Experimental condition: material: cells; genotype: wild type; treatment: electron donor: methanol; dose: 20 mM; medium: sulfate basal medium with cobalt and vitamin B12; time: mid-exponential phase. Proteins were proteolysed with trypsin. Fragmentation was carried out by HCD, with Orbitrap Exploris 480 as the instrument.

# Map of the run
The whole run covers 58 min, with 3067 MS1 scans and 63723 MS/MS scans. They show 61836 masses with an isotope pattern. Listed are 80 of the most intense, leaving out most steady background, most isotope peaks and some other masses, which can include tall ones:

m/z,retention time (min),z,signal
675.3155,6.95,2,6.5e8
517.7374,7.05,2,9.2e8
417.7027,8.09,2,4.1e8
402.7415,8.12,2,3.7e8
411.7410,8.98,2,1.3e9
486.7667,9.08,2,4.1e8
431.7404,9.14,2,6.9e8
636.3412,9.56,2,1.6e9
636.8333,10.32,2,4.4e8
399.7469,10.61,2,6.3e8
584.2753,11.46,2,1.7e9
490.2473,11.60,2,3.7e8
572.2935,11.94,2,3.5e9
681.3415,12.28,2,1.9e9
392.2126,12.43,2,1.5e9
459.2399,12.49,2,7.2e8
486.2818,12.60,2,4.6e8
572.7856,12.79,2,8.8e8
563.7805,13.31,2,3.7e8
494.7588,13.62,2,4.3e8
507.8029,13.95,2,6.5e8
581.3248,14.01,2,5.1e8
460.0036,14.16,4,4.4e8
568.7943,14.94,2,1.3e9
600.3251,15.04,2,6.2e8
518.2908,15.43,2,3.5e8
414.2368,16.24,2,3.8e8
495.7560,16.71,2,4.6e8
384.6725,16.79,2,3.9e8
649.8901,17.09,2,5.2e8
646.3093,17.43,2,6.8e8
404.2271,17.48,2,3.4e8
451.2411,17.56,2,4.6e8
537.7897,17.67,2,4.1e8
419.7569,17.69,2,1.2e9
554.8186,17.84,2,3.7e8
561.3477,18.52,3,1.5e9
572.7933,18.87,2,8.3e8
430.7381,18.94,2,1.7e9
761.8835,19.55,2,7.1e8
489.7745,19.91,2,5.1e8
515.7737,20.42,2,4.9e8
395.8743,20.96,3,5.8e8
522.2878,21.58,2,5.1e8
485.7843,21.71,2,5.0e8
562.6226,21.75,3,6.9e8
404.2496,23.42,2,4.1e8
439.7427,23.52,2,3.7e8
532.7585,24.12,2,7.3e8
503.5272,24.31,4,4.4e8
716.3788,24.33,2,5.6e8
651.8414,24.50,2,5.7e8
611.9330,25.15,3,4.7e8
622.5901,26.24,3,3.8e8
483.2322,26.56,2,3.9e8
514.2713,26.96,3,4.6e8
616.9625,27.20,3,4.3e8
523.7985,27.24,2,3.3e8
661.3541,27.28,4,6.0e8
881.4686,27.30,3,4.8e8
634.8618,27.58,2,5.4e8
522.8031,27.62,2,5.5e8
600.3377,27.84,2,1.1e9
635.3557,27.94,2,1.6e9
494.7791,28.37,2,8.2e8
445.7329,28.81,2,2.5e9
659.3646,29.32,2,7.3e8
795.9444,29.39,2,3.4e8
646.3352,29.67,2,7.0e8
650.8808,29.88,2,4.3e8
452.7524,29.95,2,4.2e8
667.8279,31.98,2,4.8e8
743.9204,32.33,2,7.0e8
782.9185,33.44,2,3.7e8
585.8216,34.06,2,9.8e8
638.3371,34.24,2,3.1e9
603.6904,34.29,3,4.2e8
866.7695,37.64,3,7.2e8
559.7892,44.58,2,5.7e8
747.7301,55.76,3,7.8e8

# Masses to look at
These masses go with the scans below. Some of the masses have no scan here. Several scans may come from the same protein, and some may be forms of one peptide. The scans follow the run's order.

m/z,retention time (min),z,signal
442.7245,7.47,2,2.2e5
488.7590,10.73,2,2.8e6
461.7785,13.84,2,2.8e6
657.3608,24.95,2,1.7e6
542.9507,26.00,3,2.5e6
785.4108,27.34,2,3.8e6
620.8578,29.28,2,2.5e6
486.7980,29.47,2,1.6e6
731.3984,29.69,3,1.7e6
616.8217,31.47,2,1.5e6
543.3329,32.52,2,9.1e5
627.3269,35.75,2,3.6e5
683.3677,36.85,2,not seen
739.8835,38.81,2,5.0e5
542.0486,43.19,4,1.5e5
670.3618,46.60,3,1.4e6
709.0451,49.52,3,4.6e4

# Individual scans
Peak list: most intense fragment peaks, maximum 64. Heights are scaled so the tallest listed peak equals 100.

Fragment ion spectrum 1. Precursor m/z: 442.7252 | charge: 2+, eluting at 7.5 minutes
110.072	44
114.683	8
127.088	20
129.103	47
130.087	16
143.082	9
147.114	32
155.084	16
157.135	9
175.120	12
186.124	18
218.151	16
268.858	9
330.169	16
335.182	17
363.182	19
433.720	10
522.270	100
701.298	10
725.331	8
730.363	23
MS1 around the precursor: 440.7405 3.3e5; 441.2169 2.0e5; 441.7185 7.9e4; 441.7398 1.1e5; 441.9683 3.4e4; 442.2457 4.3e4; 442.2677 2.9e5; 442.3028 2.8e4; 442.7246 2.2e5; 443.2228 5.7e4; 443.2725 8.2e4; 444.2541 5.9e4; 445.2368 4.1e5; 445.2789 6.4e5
Peak assignments: 110.072 (immonium H) | 127.088 (a2) | 155.084 (b2) | 175.120 (y1) | 330.169 (y5^2+) | 363.182 (b4) | 433.720 (precursor-H2O^2+) | 522.270 (y4) | 730.363 (y6)
Rank 1: GPAHPYSR
Match confidence: leaning

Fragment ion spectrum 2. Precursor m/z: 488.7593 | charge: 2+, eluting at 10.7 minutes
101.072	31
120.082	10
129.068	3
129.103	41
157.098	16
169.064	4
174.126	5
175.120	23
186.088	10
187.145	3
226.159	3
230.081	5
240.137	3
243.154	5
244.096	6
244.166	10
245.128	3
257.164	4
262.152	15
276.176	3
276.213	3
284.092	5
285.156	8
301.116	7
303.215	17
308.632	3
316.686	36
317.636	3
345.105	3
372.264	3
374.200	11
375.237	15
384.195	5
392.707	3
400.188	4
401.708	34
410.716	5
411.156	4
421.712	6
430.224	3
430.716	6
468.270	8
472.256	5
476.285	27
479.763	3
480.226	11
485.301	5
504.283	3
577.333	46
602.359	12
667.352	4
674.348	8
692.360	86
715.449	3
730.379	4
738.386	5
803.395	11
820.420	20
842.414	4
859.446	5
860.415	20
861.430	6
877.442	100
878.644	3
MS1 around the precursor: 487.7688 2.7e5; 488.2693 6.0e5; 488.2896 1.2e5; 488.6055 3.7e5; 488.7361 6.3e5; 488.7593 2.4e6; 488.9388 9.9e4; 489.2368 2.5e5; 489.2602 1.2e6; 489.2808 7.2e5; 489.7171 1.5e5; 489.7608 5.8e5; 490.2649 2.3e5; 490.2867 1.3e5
Peak assignments: 101.072 (immonium Q) | 129.103 (a2) | 157.098 (b2) | 175.120 (y1) | 186.088 (int(GQ)) | 244.096 (int(QD)) | 245.128 (y2-NH3) | 257.164 (a3) | 262.152 (y2) | 285.156 (b3) | 301.116 (int(GQD)) | 375.237 (y3) | 400.188 (b4) | 401.708 (y7-H2O^2+) | 410.716 (y7^2+) | 430.224 (y8-H2O^2+) | 476.285 (y4) | 577.333 (y5) | 674.348 (y6-H2O) | 692.360 (y6) | 803.395 (y7-NH3) | 820.420 (y7) | 860.415 (y8-NH3) | 877.442 (y8)
Rank 1: VGQDTTLSR
Match confidence: confident

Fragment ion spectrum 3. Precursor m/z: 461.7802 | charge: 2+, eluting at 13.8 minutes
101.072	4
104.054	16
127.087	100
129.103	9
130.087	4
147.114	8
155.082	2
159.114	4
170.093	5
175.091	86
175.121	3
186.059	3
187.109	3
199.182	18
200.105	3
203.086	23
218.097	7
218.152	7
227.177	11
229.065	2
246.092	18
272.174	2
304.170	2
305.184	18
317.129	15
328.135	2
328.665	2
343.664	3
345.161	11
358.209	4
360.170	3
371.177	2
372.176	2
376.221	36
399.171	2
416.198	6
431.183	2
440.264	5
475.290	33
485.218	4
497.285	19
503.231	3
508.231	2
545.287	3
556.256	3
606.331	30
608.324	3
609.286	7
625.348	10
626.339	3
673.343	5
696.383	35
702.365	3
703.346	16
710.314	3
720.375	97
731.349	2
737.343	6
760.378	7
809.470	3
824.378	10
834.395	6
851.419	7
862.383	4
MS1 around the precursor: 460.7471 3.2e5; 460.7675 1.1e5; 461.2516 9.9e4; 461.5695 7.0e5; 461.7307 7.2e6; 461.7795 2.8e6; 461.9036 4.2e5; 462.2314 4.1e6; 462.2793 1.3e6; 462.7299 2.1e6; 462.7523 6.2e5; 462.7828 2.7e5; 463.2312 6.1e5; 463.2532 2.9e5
Peak assignments: 101.072 (immonium Q) | 175.121 (y1) | 199.182 (a2) | 227.177 (b2) | 272.174 (y2) | 440.264 (y4) | 497.285 (y5) | 608.324 (y6-NH3) | 625.348 (y6) | 696.383 (y7) | 809.470 (y8)
Rank 1: LLAQGPAPR
Match confidence: fairly confident
Likely interfering peptide: AMNMVASAK (2+, m/z 461.73): 147.114 (y1) | 203.086 (b2) | 218.152 (y2) | 305.184 (y3) | 317.129 (b3) | 376.221 (y4) | 475.290 (y5) | 606.331 (y6) | 720.375 (y7) | 851.419 (y8)

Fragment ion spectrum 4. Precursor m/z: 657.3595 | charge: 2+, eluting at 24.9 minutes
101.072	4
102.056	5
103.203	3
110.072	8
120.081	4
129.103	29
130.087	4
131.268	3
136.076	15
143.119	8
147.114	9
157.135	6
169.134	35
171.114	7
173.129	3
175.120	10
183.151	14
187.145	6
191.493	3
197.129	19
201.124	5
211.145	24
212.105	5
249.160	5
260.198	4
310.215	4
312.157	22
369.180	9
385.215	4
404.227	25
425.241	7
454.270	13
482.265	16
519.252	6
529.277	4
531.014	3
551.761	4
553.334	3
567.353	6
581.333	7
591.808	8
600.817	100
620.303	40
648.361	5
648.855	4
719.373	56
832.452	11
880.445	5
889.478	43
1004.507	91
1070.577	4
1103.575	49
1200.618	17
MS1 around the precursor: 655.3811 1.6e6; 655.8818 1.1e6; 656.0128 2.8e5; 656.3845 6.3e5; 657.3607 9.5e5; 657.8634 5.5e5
Peak assignments: 143.119 (int(GL-CO)) | 169.134 (int(PV-CO)) | 171.114 (int(GL)) | 173.129 (int(VT-CO)) | 175.120 (y1) | 183.151 (a2) | 197.129 (int(PV)) | 201.124 (int(VT)) | 211.145 (b2) | 310.215 (b3) | 312.157 (int(PVD)) | 369.180 (int(PVDG)) | 404.227 (y4) | 425.241 (b4) | 454.270 (a5) | 482.265 (b5) | 519.252 (y5) | 581.333 (int(PVDGLV)) | 591.808 (y12-H2O^2+) | 600.817 (y12^2+) | 620.303 (y6) | 719.373 (y7) | 832.452 (y8) | 889.478 (y9) | 1004.507 (y10) | 1103.575 (y11) | 1200.618 (y12)
Rank 1: IPVDGLVTDGATR
Match confidence: confident

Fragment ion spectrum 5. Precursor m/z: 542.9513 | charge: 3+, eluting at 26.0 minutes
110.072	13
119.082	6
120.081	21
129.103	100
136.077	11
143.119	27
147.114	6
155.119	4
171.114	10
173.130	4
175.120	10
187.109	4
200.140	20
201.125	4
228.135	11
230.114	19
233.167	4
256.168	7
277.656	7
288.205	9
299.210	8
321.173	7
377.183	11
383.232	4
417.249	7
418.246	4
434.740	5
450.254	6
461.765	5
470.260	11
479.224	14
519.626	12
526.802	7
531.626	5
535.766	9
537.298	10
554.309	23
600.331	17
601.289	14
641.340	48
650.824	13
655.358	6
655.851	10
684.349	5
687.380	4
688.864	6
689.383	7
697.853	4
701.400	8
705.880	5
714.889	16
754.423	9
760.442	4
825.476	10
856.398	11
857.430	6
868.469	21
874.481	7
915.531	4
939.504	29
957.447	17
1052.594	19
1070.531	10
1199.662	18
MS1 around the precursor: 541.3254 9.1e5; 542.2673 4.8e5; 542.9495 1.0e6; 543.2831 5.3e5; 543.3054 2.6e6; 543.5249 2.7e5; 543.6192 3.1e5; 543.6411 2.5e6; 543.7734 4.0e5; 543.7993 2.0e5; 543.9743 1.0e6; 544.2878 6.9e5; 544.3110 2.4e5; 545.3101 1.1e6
Peak assignments: 110.072 (immonium H) | 143.119 (a2) | 171.114 (b2) | 175.120 (y1) | 200.140 (a3) | 228.135 (b3) | 256.168 (int(GVV)) | 418.246 (y4) | 479.224 (y9^2+) | 535.766 (y10^2+) | 601.289 (y11^2+) | 650.824 (y12^2+) | 684.349 (y6) | 856.398 (y8) | 957.447 (y9) | 1070.531 (y10)
Rank 1: GLGVVMLTGDHEATAR
Match confidence: confident
Likely interfering peptide: AKTQFLANISHELR (3+, m/z 543.31): 288.205 (y2) | 417.249 (y3) | 554.309 (y4) | 641.340 (y5) | 754.423 (y6) | 760.442 (b7) | 868.469 (y7) | 874.481 (b8) | 939.504 (y8) | 1052.594 (y9) | 1199.662 (y10)

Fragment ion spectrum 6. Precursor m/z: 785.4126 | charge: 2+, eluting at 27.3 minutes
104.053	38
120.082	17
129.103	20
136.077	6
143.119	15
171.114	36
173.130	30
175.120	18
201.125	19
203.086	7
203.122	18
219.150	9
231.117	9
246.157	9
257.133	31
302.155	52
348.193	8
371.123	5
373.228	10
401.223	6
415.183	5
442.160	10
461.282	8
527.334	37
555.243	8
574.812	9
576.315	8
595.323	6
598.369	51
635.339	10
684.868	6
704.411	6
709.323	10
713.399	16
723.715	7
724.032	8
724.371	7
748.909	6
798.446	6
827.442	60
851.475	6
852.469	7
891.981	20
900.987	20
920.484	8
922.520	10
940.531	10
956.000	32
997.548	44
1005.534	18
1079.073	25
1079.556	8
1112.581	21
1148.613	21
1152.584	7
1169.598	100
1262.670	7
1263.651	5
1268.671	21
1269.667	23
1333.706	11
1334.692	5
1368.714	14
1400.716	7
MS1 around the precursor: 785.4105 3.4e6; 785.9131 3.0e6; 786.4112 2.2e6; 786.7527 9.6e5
Peak assignments: 104.053 (immonium M) | 143.119 (a2) | 171.114 (b2) | 175.120 (y1) | 203.086 (int(AM)) | 203.122 (int(MV-CO)) | 231.117 (int(MV)) | 246.157 (y2) | 302.155 (b3) | 373.228 (a4) | 401.223 (b4) | 527.334 (y5) | 598.369 (y6) | 713.399 (y7) | 827.442 (y8) | 922.520 (y9-H2O) | 940.531 (y9) | 997.548 (y10) | 1112.581 (y11) | 1169.598 (y12) | 1268.671 (y13) | 1269.667 (y13 isotope)
Rank 1: VAMVGDGINDAPALAR
Match confidence: confident

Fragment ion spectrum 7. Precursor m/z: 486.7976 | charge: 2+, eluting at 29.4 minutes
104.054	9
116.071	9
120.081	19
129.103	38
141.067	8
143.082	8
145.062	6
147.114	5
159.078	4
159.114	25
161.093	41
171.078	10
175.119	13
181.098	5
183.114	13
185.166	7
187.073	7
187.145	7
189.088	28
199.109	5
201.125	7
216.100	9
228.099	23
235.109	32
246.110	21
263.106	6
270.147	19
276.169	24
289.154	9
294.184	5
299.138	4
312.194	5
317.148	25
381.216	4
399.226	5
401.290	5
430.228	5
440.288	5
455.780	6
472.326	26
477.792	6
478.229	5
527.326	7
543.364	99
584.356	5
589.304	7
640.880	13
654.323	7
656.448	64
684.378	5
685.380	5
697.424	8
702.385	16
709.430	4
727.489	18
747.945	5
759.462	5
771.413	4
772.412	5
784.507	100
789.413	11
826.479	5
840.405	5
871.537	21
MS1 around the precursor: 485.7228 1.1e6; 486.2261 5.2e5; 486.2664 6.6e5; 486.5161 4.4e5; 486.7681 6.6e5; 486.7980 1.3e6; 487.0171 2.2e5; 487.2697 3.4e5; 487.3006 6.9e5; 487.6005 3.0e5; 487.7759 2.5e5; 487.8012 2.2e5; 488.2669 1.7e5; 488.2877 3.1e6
Peak assignments: 143.082 (int(AA)) | 145.062 (int(SG)) | 161.093 (a2) | 171.078 (b2-H2O) | 175.119 (y1) | 189.088 (b2) | 216.100 (int(SGA)) | 228.099 (b3-H2O) | 246.110 (b3) | 289.154 (a4) | 299.138 (b4-H2O) | 317.148 (b4) | 401.290 (y3) | 430.228 (b5) | 472.326 (y4) | 477.792 (precursor-H2O^2+) | 543.364 (y5) | 656.448 (y6) | 727.489 (y7) | 784.507 (y8) | 871.537 (y9)
Rank 1: TSGAIAALLR
Match confidence: confident

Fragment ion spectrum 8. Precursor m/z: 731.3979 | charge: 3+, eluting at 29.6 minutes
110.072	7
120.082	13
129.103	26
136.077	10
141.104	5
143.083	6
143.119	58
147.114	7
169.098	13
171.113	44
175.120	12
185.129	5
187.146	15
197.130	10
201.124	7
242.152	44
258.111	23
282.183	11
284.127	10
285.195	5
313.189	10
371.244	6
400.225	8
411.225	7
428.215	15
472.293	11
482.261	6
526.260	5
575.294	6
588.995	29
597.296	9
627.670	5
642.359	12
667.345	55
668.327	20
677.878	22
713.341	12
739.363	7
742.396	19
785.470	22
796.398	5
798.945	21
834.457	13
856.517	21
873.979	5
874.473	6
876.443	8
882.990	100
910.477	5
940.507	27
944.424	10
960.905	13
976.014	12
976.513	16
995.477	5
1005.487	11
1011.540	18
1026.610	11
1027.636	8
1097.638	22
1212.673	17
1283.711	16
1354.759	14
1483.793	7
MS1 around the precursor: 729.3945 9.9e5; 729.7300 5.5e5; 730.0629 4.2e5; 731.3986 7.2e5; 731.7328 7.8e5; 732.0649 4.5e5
Peak assignments: 141.104 (int(PA-CO)) | 143.083 (int(AA)) | 143.119 (a2) | 169.098 (int(PA)) | 171.113 (b2) | 175.120 (y1) | 185.129 (int(IA)) | 197.130 (int(PV)) | 242.152 (b3) | 258.111 (int(AAD)) | 282.183 (int(PAL)) | 284.127 (int(ADP)) | 285.195 (a4) | 313.189 (b4) | 371.244 (y3) | 411.225 (int(PALE)) | 428.215 (b5) | 472.293 (y4) | 482.261 (int(PALEA)) | 642.359 (y14^2+) | 677.878 (y15^2+) | 742.396 (y16^2+) | 785.470 (y8) | 798.945 (y17^2+) | 834.457 (y18^2+) | 873.979 (y19-H2O^2+) | 874.473 (y19-NH3^2+) | 882.990 (y19^2+) | 940.507 (y20^2+) | 976.014 (y21^2+) | 976.513 (y21^2+ isotope) | 1011.540 (y22^2+) | 1026.610 (y11) | 1097.638 (y12) | 1212.673 (y13) | 1283.711 (y14) | 1354.759 (y15) | 1483.793 (y16)
Rank 1: GIAADPALEAADAGLAGAGKTPVR
Match confidence: confident

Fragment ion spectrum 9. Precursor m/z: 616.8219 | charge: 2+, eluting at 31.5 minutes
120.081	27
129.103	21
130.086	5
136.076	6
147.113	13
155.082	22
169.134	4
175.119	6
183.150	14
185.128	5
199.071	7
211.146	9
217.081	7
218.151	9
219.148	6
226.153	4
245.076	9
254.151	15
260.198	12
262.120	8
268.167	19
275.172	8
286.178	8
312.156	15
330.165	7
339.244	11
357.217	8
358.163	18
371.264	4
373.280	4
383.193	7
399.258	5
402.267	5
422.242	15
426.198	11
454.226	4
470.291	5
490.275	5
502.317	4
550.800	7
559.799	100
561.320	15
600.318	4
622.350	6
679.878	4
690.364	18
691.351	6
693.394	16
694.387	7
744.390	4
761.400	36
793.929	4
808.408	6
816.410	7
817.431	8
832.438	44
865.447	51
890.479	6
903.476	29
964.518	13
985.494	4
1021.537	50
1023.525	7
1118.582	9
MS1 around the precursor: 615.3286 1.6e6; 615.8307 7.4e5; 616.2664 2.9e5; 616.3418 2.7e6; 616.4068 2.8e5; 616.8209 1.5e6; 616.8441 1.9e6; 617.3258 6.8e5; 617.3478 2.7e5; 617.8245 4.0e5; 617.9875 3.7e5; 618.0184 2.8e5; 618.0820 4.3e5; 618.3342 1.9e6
Peak assignments: 175.119 (y1) | 199.071 (b2-H2O) | 217.081 (b2) | 312.156 (b3-H2O) | 330.165 (b3) | 383.193 (b4-H2O) | 454.226 (b5-H2O) | 561.320 (y5) | 690.364 (y6) | 761.400 (y7) | 832.438 (y8) | 903.476 (y9)
Rank 1: ESLAAAEAMLAR
Match confidence: confident
Likely interfering peptide: LPGVGDASIFGAK (2+, m/z 616.34): 147.113 (y1) | 211.146 (b2) | 218.151 (y2) | 268.167 (b3) | 275.172 (y3) | 422.242 (y4) | 693.394 (y7) | 865.447 (y9) | 964.518 (y10) | 1021.537 (y11) | 1118.582 (y12)

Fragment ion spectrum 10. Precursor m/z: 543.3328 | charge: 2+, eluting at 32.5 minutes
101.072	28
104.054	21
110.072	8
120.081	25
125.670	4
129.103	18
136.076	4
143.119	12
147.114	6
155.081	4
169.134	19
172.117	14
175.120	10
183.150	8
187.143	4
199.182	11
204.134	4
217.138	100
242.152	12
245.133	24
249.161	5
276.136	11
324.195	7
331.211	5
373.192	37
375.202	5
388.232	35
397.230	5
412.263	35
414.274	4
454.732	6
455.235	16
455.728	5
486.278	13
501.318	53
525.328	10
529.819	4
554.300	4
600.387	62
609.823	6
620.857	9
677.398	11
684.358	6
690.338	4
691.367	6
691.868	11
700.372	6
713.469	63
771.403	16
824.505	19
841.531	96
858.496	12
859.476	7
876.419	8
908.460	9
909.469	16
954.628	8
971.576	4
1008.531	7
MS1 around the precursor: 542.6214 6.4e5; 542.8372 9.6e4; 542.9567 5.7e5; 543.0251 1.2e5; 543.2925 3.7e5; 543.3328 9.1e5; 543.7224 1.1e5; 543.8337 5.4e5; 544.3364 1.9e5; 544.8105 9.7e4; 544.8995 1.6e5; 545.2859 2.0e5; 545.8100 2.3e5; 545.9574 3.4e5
Peak assignments: 101.072 (immonium Q) | 104.054 (immonium M) | 175.120 (y1) | 217.138 (a2) | 242.152 (int(IQ)) | 245.133 (b2) | 331.211 (y3) | 373.192 (b3) | 388.232 (y4) | 486.278 (b4) | 501.318 (y5) | 600.387 (y6) | 713.469 (y7) | 824.505 (y8-NH3) | 841.531 (y8)
Rank 1: MIQLVLGGVR
Match confidence: confident

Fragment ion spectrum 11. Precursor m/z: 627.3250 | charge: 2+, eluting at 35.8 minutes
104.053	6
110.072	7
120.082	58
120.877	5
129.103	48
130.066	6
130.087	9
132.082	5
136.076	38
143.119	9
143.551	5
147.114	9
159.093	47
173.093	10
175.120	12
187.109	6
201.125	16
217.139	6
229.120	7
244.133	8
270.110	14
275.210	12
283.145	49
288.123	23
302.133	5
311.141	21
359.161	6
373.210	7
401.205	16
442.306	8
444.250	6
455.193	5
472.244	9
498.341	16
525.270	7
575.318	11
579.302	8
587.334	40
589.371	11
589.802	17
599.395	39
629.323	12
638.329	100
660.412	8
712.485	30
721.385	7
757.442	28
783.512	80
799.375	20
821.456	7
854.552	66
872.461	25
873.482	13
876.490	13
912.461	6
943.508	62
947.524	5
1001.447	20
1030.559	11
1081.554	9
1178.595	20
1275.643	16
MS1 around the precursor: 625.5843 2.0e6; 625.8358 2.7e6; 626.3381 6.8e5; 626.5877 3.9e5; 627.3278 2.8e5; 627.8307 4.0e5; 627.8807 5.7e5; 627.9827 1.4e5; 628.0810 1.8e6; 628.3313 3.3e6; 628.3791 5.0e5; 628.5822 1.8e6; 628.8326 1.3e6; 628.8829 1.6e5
Peak assignments: 104.053 (immonium M) | 120.082 (immonium F) | 136.076 (immonium Y) | 175.120 (y1) | 283.145 (a2) | 311.141 (b2) | 587.334 (y5) | 757.442 (y7) | 872.461 (y8) | 943.508 (y9)
Rank 1: FYADGLPALMR
Match confidence: confident
Likely interfering peptide: ATDLAAITPLLR (2+, m/z 627.88): 173.093 (b2) | 288.123 (b3) | 401.205 (b4) | 472.244 (b5) | 498.341 (y4) | 599.395 (y5) | 783.512 (y7) | 854.552 (y8)

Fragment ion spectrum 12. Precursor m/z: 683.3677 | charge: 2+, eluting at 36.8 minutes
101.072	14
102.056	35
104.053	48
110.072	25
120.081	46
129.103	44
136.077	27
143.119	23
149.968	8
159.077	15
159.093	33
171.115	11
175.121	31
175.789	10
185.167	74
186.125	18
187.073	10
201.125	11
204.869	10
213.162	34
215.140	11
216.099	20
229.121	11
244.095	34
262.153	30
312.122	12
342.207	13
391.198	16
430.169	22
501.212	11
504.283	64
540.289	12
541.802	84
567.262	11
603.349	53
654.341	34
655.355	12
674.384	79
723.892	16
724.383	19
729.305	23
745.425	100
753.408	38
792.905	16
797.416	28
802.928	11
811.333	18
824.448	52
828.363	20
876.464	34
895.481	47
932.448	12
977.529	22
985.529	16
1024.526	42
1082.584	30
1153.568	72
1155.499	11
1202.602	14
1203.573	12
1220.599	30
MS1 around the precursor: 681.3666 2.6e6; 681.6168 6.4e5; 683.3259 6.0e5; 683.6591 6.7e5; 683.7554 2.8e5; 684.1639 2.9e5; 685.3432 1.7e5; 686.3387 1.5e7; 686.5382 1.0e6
Peak assignments: 102.056 (immonium E) | 120.081 (immonium F) | 175.121 (y1) | 185.167 (a2) | 213.162 (b2) | 342.207 (b3) | 540.289 (y4) | 654.341 (y5) | 753.408 (y6) | 824.448 (y7) | 895.481 (y8) | 1024.526 (y9) | 1153.568 (y10)
Rank 1: LVEEAAVNAFFR
Match confidence: confident
Likely interfering peptide: NEWANNVGGETMAAVIESR (3+, m/z 683.33): 244.095 (b2) | 262.153 (y2) | 391.198 (y3) | 501.212 (b4) | 504.283 (y4) | 603.349 (y5) | 674.384 (y6) | 745.425 (y7) | 828.363 (b7) | 876.464 (y8) | 1220.599 (y12)

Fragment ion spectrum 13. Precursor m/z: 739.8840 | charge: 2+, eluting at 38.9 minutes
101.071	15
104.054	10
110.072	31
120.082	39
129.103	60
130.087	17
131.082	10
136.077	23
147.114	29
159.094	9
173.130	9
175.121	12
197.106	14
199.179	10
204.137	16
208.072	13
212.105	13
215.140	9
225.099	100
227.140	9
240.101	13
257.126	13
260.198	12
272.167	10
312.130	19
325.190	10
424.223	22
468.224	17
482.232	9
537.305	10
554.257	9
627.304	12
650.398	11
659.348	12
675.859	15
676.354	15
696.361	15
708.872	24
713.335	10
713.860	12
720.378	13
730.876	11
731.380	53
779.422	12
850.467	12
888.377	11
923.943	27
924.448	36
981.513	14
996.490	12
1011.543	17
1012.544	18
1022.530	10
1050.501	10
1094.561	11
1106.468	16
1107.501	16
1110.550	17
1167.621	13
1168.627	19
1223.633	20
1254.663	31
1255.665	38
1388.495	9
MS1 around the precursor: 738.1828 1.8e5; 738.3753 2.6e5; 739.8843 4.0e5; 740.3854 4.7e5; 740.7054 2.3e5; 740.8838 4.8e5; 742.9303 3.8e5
Peak assignments: 104.054 (immonium M) | 110.072 (immonium H) | 120.082 (immonium F) | 129.103 (y1-H2O) | 130.087 (y1-NH3) | 147.114 (y1) | 197.106 (a2) | 225.099 (b2) | 260.198 (y2) | 312.130 (b3) | 468.224 (b5) | 696.361 (y13^2+) | 730.876 (precursor-H2O^2+) | 888.377 (b9) | 1011.543 (y9) | 1012.544 (y9 isotope) | 1106.468 (b11) | 1167.621 (y11) | 1254.663 (y12) | 1255.665 (y12 isotope)
Rank 1: SHSGVASMMFAILK
Match confidence: confident
Likely interfering peptide: QQLEMAELLGYGK (2+, m/z 740.39): 257.126 (b2) | 424.223 (y4) | 537.305 (y5) | 850.467 (y8) | 981.513 (y9) | 1110.550 (y10) | 1223.633 (y11)

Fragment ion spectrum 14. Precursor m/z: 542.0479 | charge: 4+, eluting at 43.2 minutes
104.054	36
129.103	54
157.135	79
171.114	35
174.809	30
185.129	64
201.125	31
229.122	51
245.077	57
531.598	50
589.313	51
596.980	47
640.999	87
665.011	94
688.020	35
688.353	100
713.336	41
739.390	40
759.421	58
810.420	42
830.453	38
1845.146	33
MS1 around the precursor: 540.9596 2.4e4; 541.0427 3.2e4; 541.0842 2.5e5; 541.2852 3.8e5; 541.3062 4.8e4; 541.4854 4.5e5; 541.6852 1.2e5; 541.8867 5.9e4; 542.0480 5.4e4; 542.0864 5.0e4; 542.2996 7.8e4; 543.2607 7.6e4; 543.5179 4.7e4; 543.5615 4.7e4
Peak assignments: 589.313 (b5) | 739.390 (y7) | 759.421 (b7) | 810.420 (y8) | 830.453 (b8)
Rank 1: RFVDALGALNQAVAAAAHDVR
Match confidence: fairly confident

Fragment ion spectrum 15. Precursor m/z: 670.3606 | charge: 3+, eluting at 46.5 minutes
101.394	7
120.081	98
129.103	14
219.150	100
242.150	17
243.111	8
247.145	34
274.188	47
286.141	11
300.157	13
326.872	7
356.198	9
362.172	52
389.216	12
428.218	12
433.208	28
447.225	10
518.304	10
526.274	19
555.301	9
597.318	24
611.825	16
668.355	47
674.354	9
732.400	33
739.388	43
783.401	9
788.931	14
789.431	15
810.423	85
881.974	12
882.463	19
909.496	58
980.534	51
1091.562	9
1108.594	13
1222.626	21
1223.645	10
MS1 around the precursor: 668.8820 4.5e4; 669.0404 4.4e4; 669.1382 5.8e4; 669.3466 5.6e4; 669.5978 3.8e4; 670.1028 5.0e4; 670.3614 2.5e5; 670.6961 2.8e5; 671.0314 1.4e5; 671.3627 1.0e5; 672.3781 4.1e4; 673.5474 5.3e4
Relative to scan 14, the neutral mass is about 156.10 Da lighter. The peaks in common include that scan's y7 and y8. Shifted by that mass: scan 14's b5 to 433.208 (b4 here), b8 to 674.354 (b7 here).
Peak assignments: 120.081 (immonium F) | 219.150 (a2) | 242.150 (int(ALG)) | 243.111 (int(NQ)) | 247.145 (b2) | 274.188 (y2) | 286.141 (int(VDA)) | 300.157 (int(DAL)) | 362.172 (b3) | 389.216 (y3) | 433.208 (b4) | 526.274 (y4) | 597.318 (y5) | 611.825 (y12^2+) | 668.355 (y6) | 674.354 (b7) | 732.400 (y15^2+) | 739.388 (y7) | 788.931 (y16^2+) | 789.431 (y16^2+ isotope) | 810.423 (y8) | 881.974 (y18^2+) | 909.496 (y9) | 980.534 (y10) | 1091.562 (y11-NH3) | 1108.594 (y11) | 1222.626 (y12)
Rank 1: FVDALGALNQAVAAAAHDVR
Match confidence: confident

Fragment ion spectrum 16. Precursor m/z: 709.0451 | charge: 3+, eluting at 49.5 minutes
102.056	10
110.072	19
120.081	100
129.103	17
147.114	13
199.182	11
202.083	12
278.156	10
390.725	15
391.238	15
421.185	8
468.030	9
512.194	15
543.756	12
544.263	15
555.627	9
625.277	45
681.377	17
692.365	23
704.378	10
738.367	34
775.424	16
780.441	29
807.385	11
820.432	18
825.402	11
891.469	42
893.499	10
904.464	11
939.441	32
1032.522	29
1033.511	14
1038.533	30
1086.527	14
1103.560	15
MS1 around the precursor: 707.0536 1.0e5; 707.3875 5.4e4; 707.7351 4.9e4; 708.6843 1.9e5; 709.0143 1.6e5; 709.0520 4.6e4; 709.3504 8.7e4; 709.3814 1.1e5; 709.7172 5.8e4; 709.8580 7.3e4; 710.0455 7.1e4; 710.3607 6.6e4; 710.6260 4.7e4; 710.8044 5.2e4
Peak assignments: 102.056 (immonium E) | 390.725 (b8^2+) | 681.377 (b7) | 704.378 (y6) | 775.424 (y7) | 780.441 (b8) | 825.402 (b17-H2O^2+) | 904.464 (y8) | 1032.522 (y10) | 1086.527 (y11-NH3) | 1103.560 (y11)
Rank 1: ARDPGLAVIEAGAEAMDVLAR
Match confidence: fairly confident
Likely interfering peptide: HQDMLLSNFFAQTEALMK (3+, m/z 708.69): 147.114 (y1) | 278.156 (y2) | 391.238 (y3) | 512.194 (b4) | 625.277 (b5) | 692.365 (y6) | 738.367 (b6) | 820.432 (y7) | 891.469 (y8) | 939.441 (b8) | 1038.533 (y9)

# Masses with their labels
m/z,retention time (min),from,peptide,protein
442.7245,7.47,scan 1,GPAHPYSR (uncertain),"Methionine ABC transporter ATP-binding protein (A0A4P6I5C5), if the peptide is right"
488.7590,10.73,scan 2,VGQDTTLSR,Copper-translocating P-type ATPase (A0A4P6HJM1)
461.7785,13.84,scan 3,LLAQGPAPR,Adenosylcobinamide kinase (A0A4P6HHK0)
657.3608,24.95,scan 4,IPVDGLVTDGATR,Copper-translocating P-type ATPase (A0A4P6HJM1)
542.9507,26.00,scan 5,GLGVVMLTGDHEATAR,Copper-translocating P-type ATPase (A0A4P6HJM1)
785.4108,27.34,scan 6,VAMVGDGINDAPALAR,Copper-translocating P-type ATPase (A0A4P6HJM1)
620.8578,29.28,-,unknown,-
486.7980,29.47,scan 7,TSGAIAALLR,Copper-translocating P-type ATPase (A0A4P6HJM1)
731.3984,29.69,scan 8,GIAADPALEAADAGLAGAGKTPVR,Copper-translocating P-type ATPase (A0A4P6HJM1)
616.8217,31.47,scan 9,ESLAAAEAMLAR,Methionine ABC transporter ATP-binding protein (A0A4P6I5C5)
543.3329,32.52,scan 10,MIQLVLGGVR,Adenosylcobinamide kinase (A0A4P6HHK0)
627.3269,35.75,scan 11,FYADGLPALMR,Copper-translocating P-type ATPase (A0A4P6HJM1)
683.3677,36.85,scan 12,LVEEAAVNAFFR,Methionine ABC transporter ATP-binding protein (A0A4P6I5C5)
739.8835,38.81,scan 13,SHSGVASMMFAILK,Aspartokinase (A0A4P6HKY7)
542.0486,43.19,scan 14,RFVDALGALNQAVAAAAHDVR,Adenosylcobinamide kinase (A0A4P6HHK0)
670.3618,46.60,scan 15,FVDALGALNQAVAAAAHDVR,Adenosylcobinamide kinase (A0A4P6HHK0)
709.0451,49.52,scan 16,ARDPGLAVIEAGAEAMDVLAR,Adenosylcobinamide kinase (A0A4P6HHK0)

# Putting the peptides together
- Scans 2, 4, 5, 6, 7, 8 and 11: 7 peptides of Copper-translocating P-type ATPase (C3Y92_05165, A0A4P6HJM1, Solidesulfovibrio carbinolicus). These scans cover residues 227-237, 303-312, 348-360, 399-407, 606-629, 661-676 and 710-725 of its 832 residues.
- Scans 3, 10, 14, 15 and 16: 5 peptides of Adenosylcobinamide kinase (C3Y92_02910, A0A4P6HHK0, Solidesulfovibrio carbinolicus). These scans cover residues 1-10, 20-28, 51-71 and 137-157 of its 172 residues.
- Scans 9 and 12: 2 peptides of Methionine ABC transporter ATP-binding protein (C3Y92_19305, A0A4P6I5C5, Solidesulfovibrio carbinolicus). These scans cover residues 128-139 and 234-245 of its 322 residues. Scan 1 may belong here too.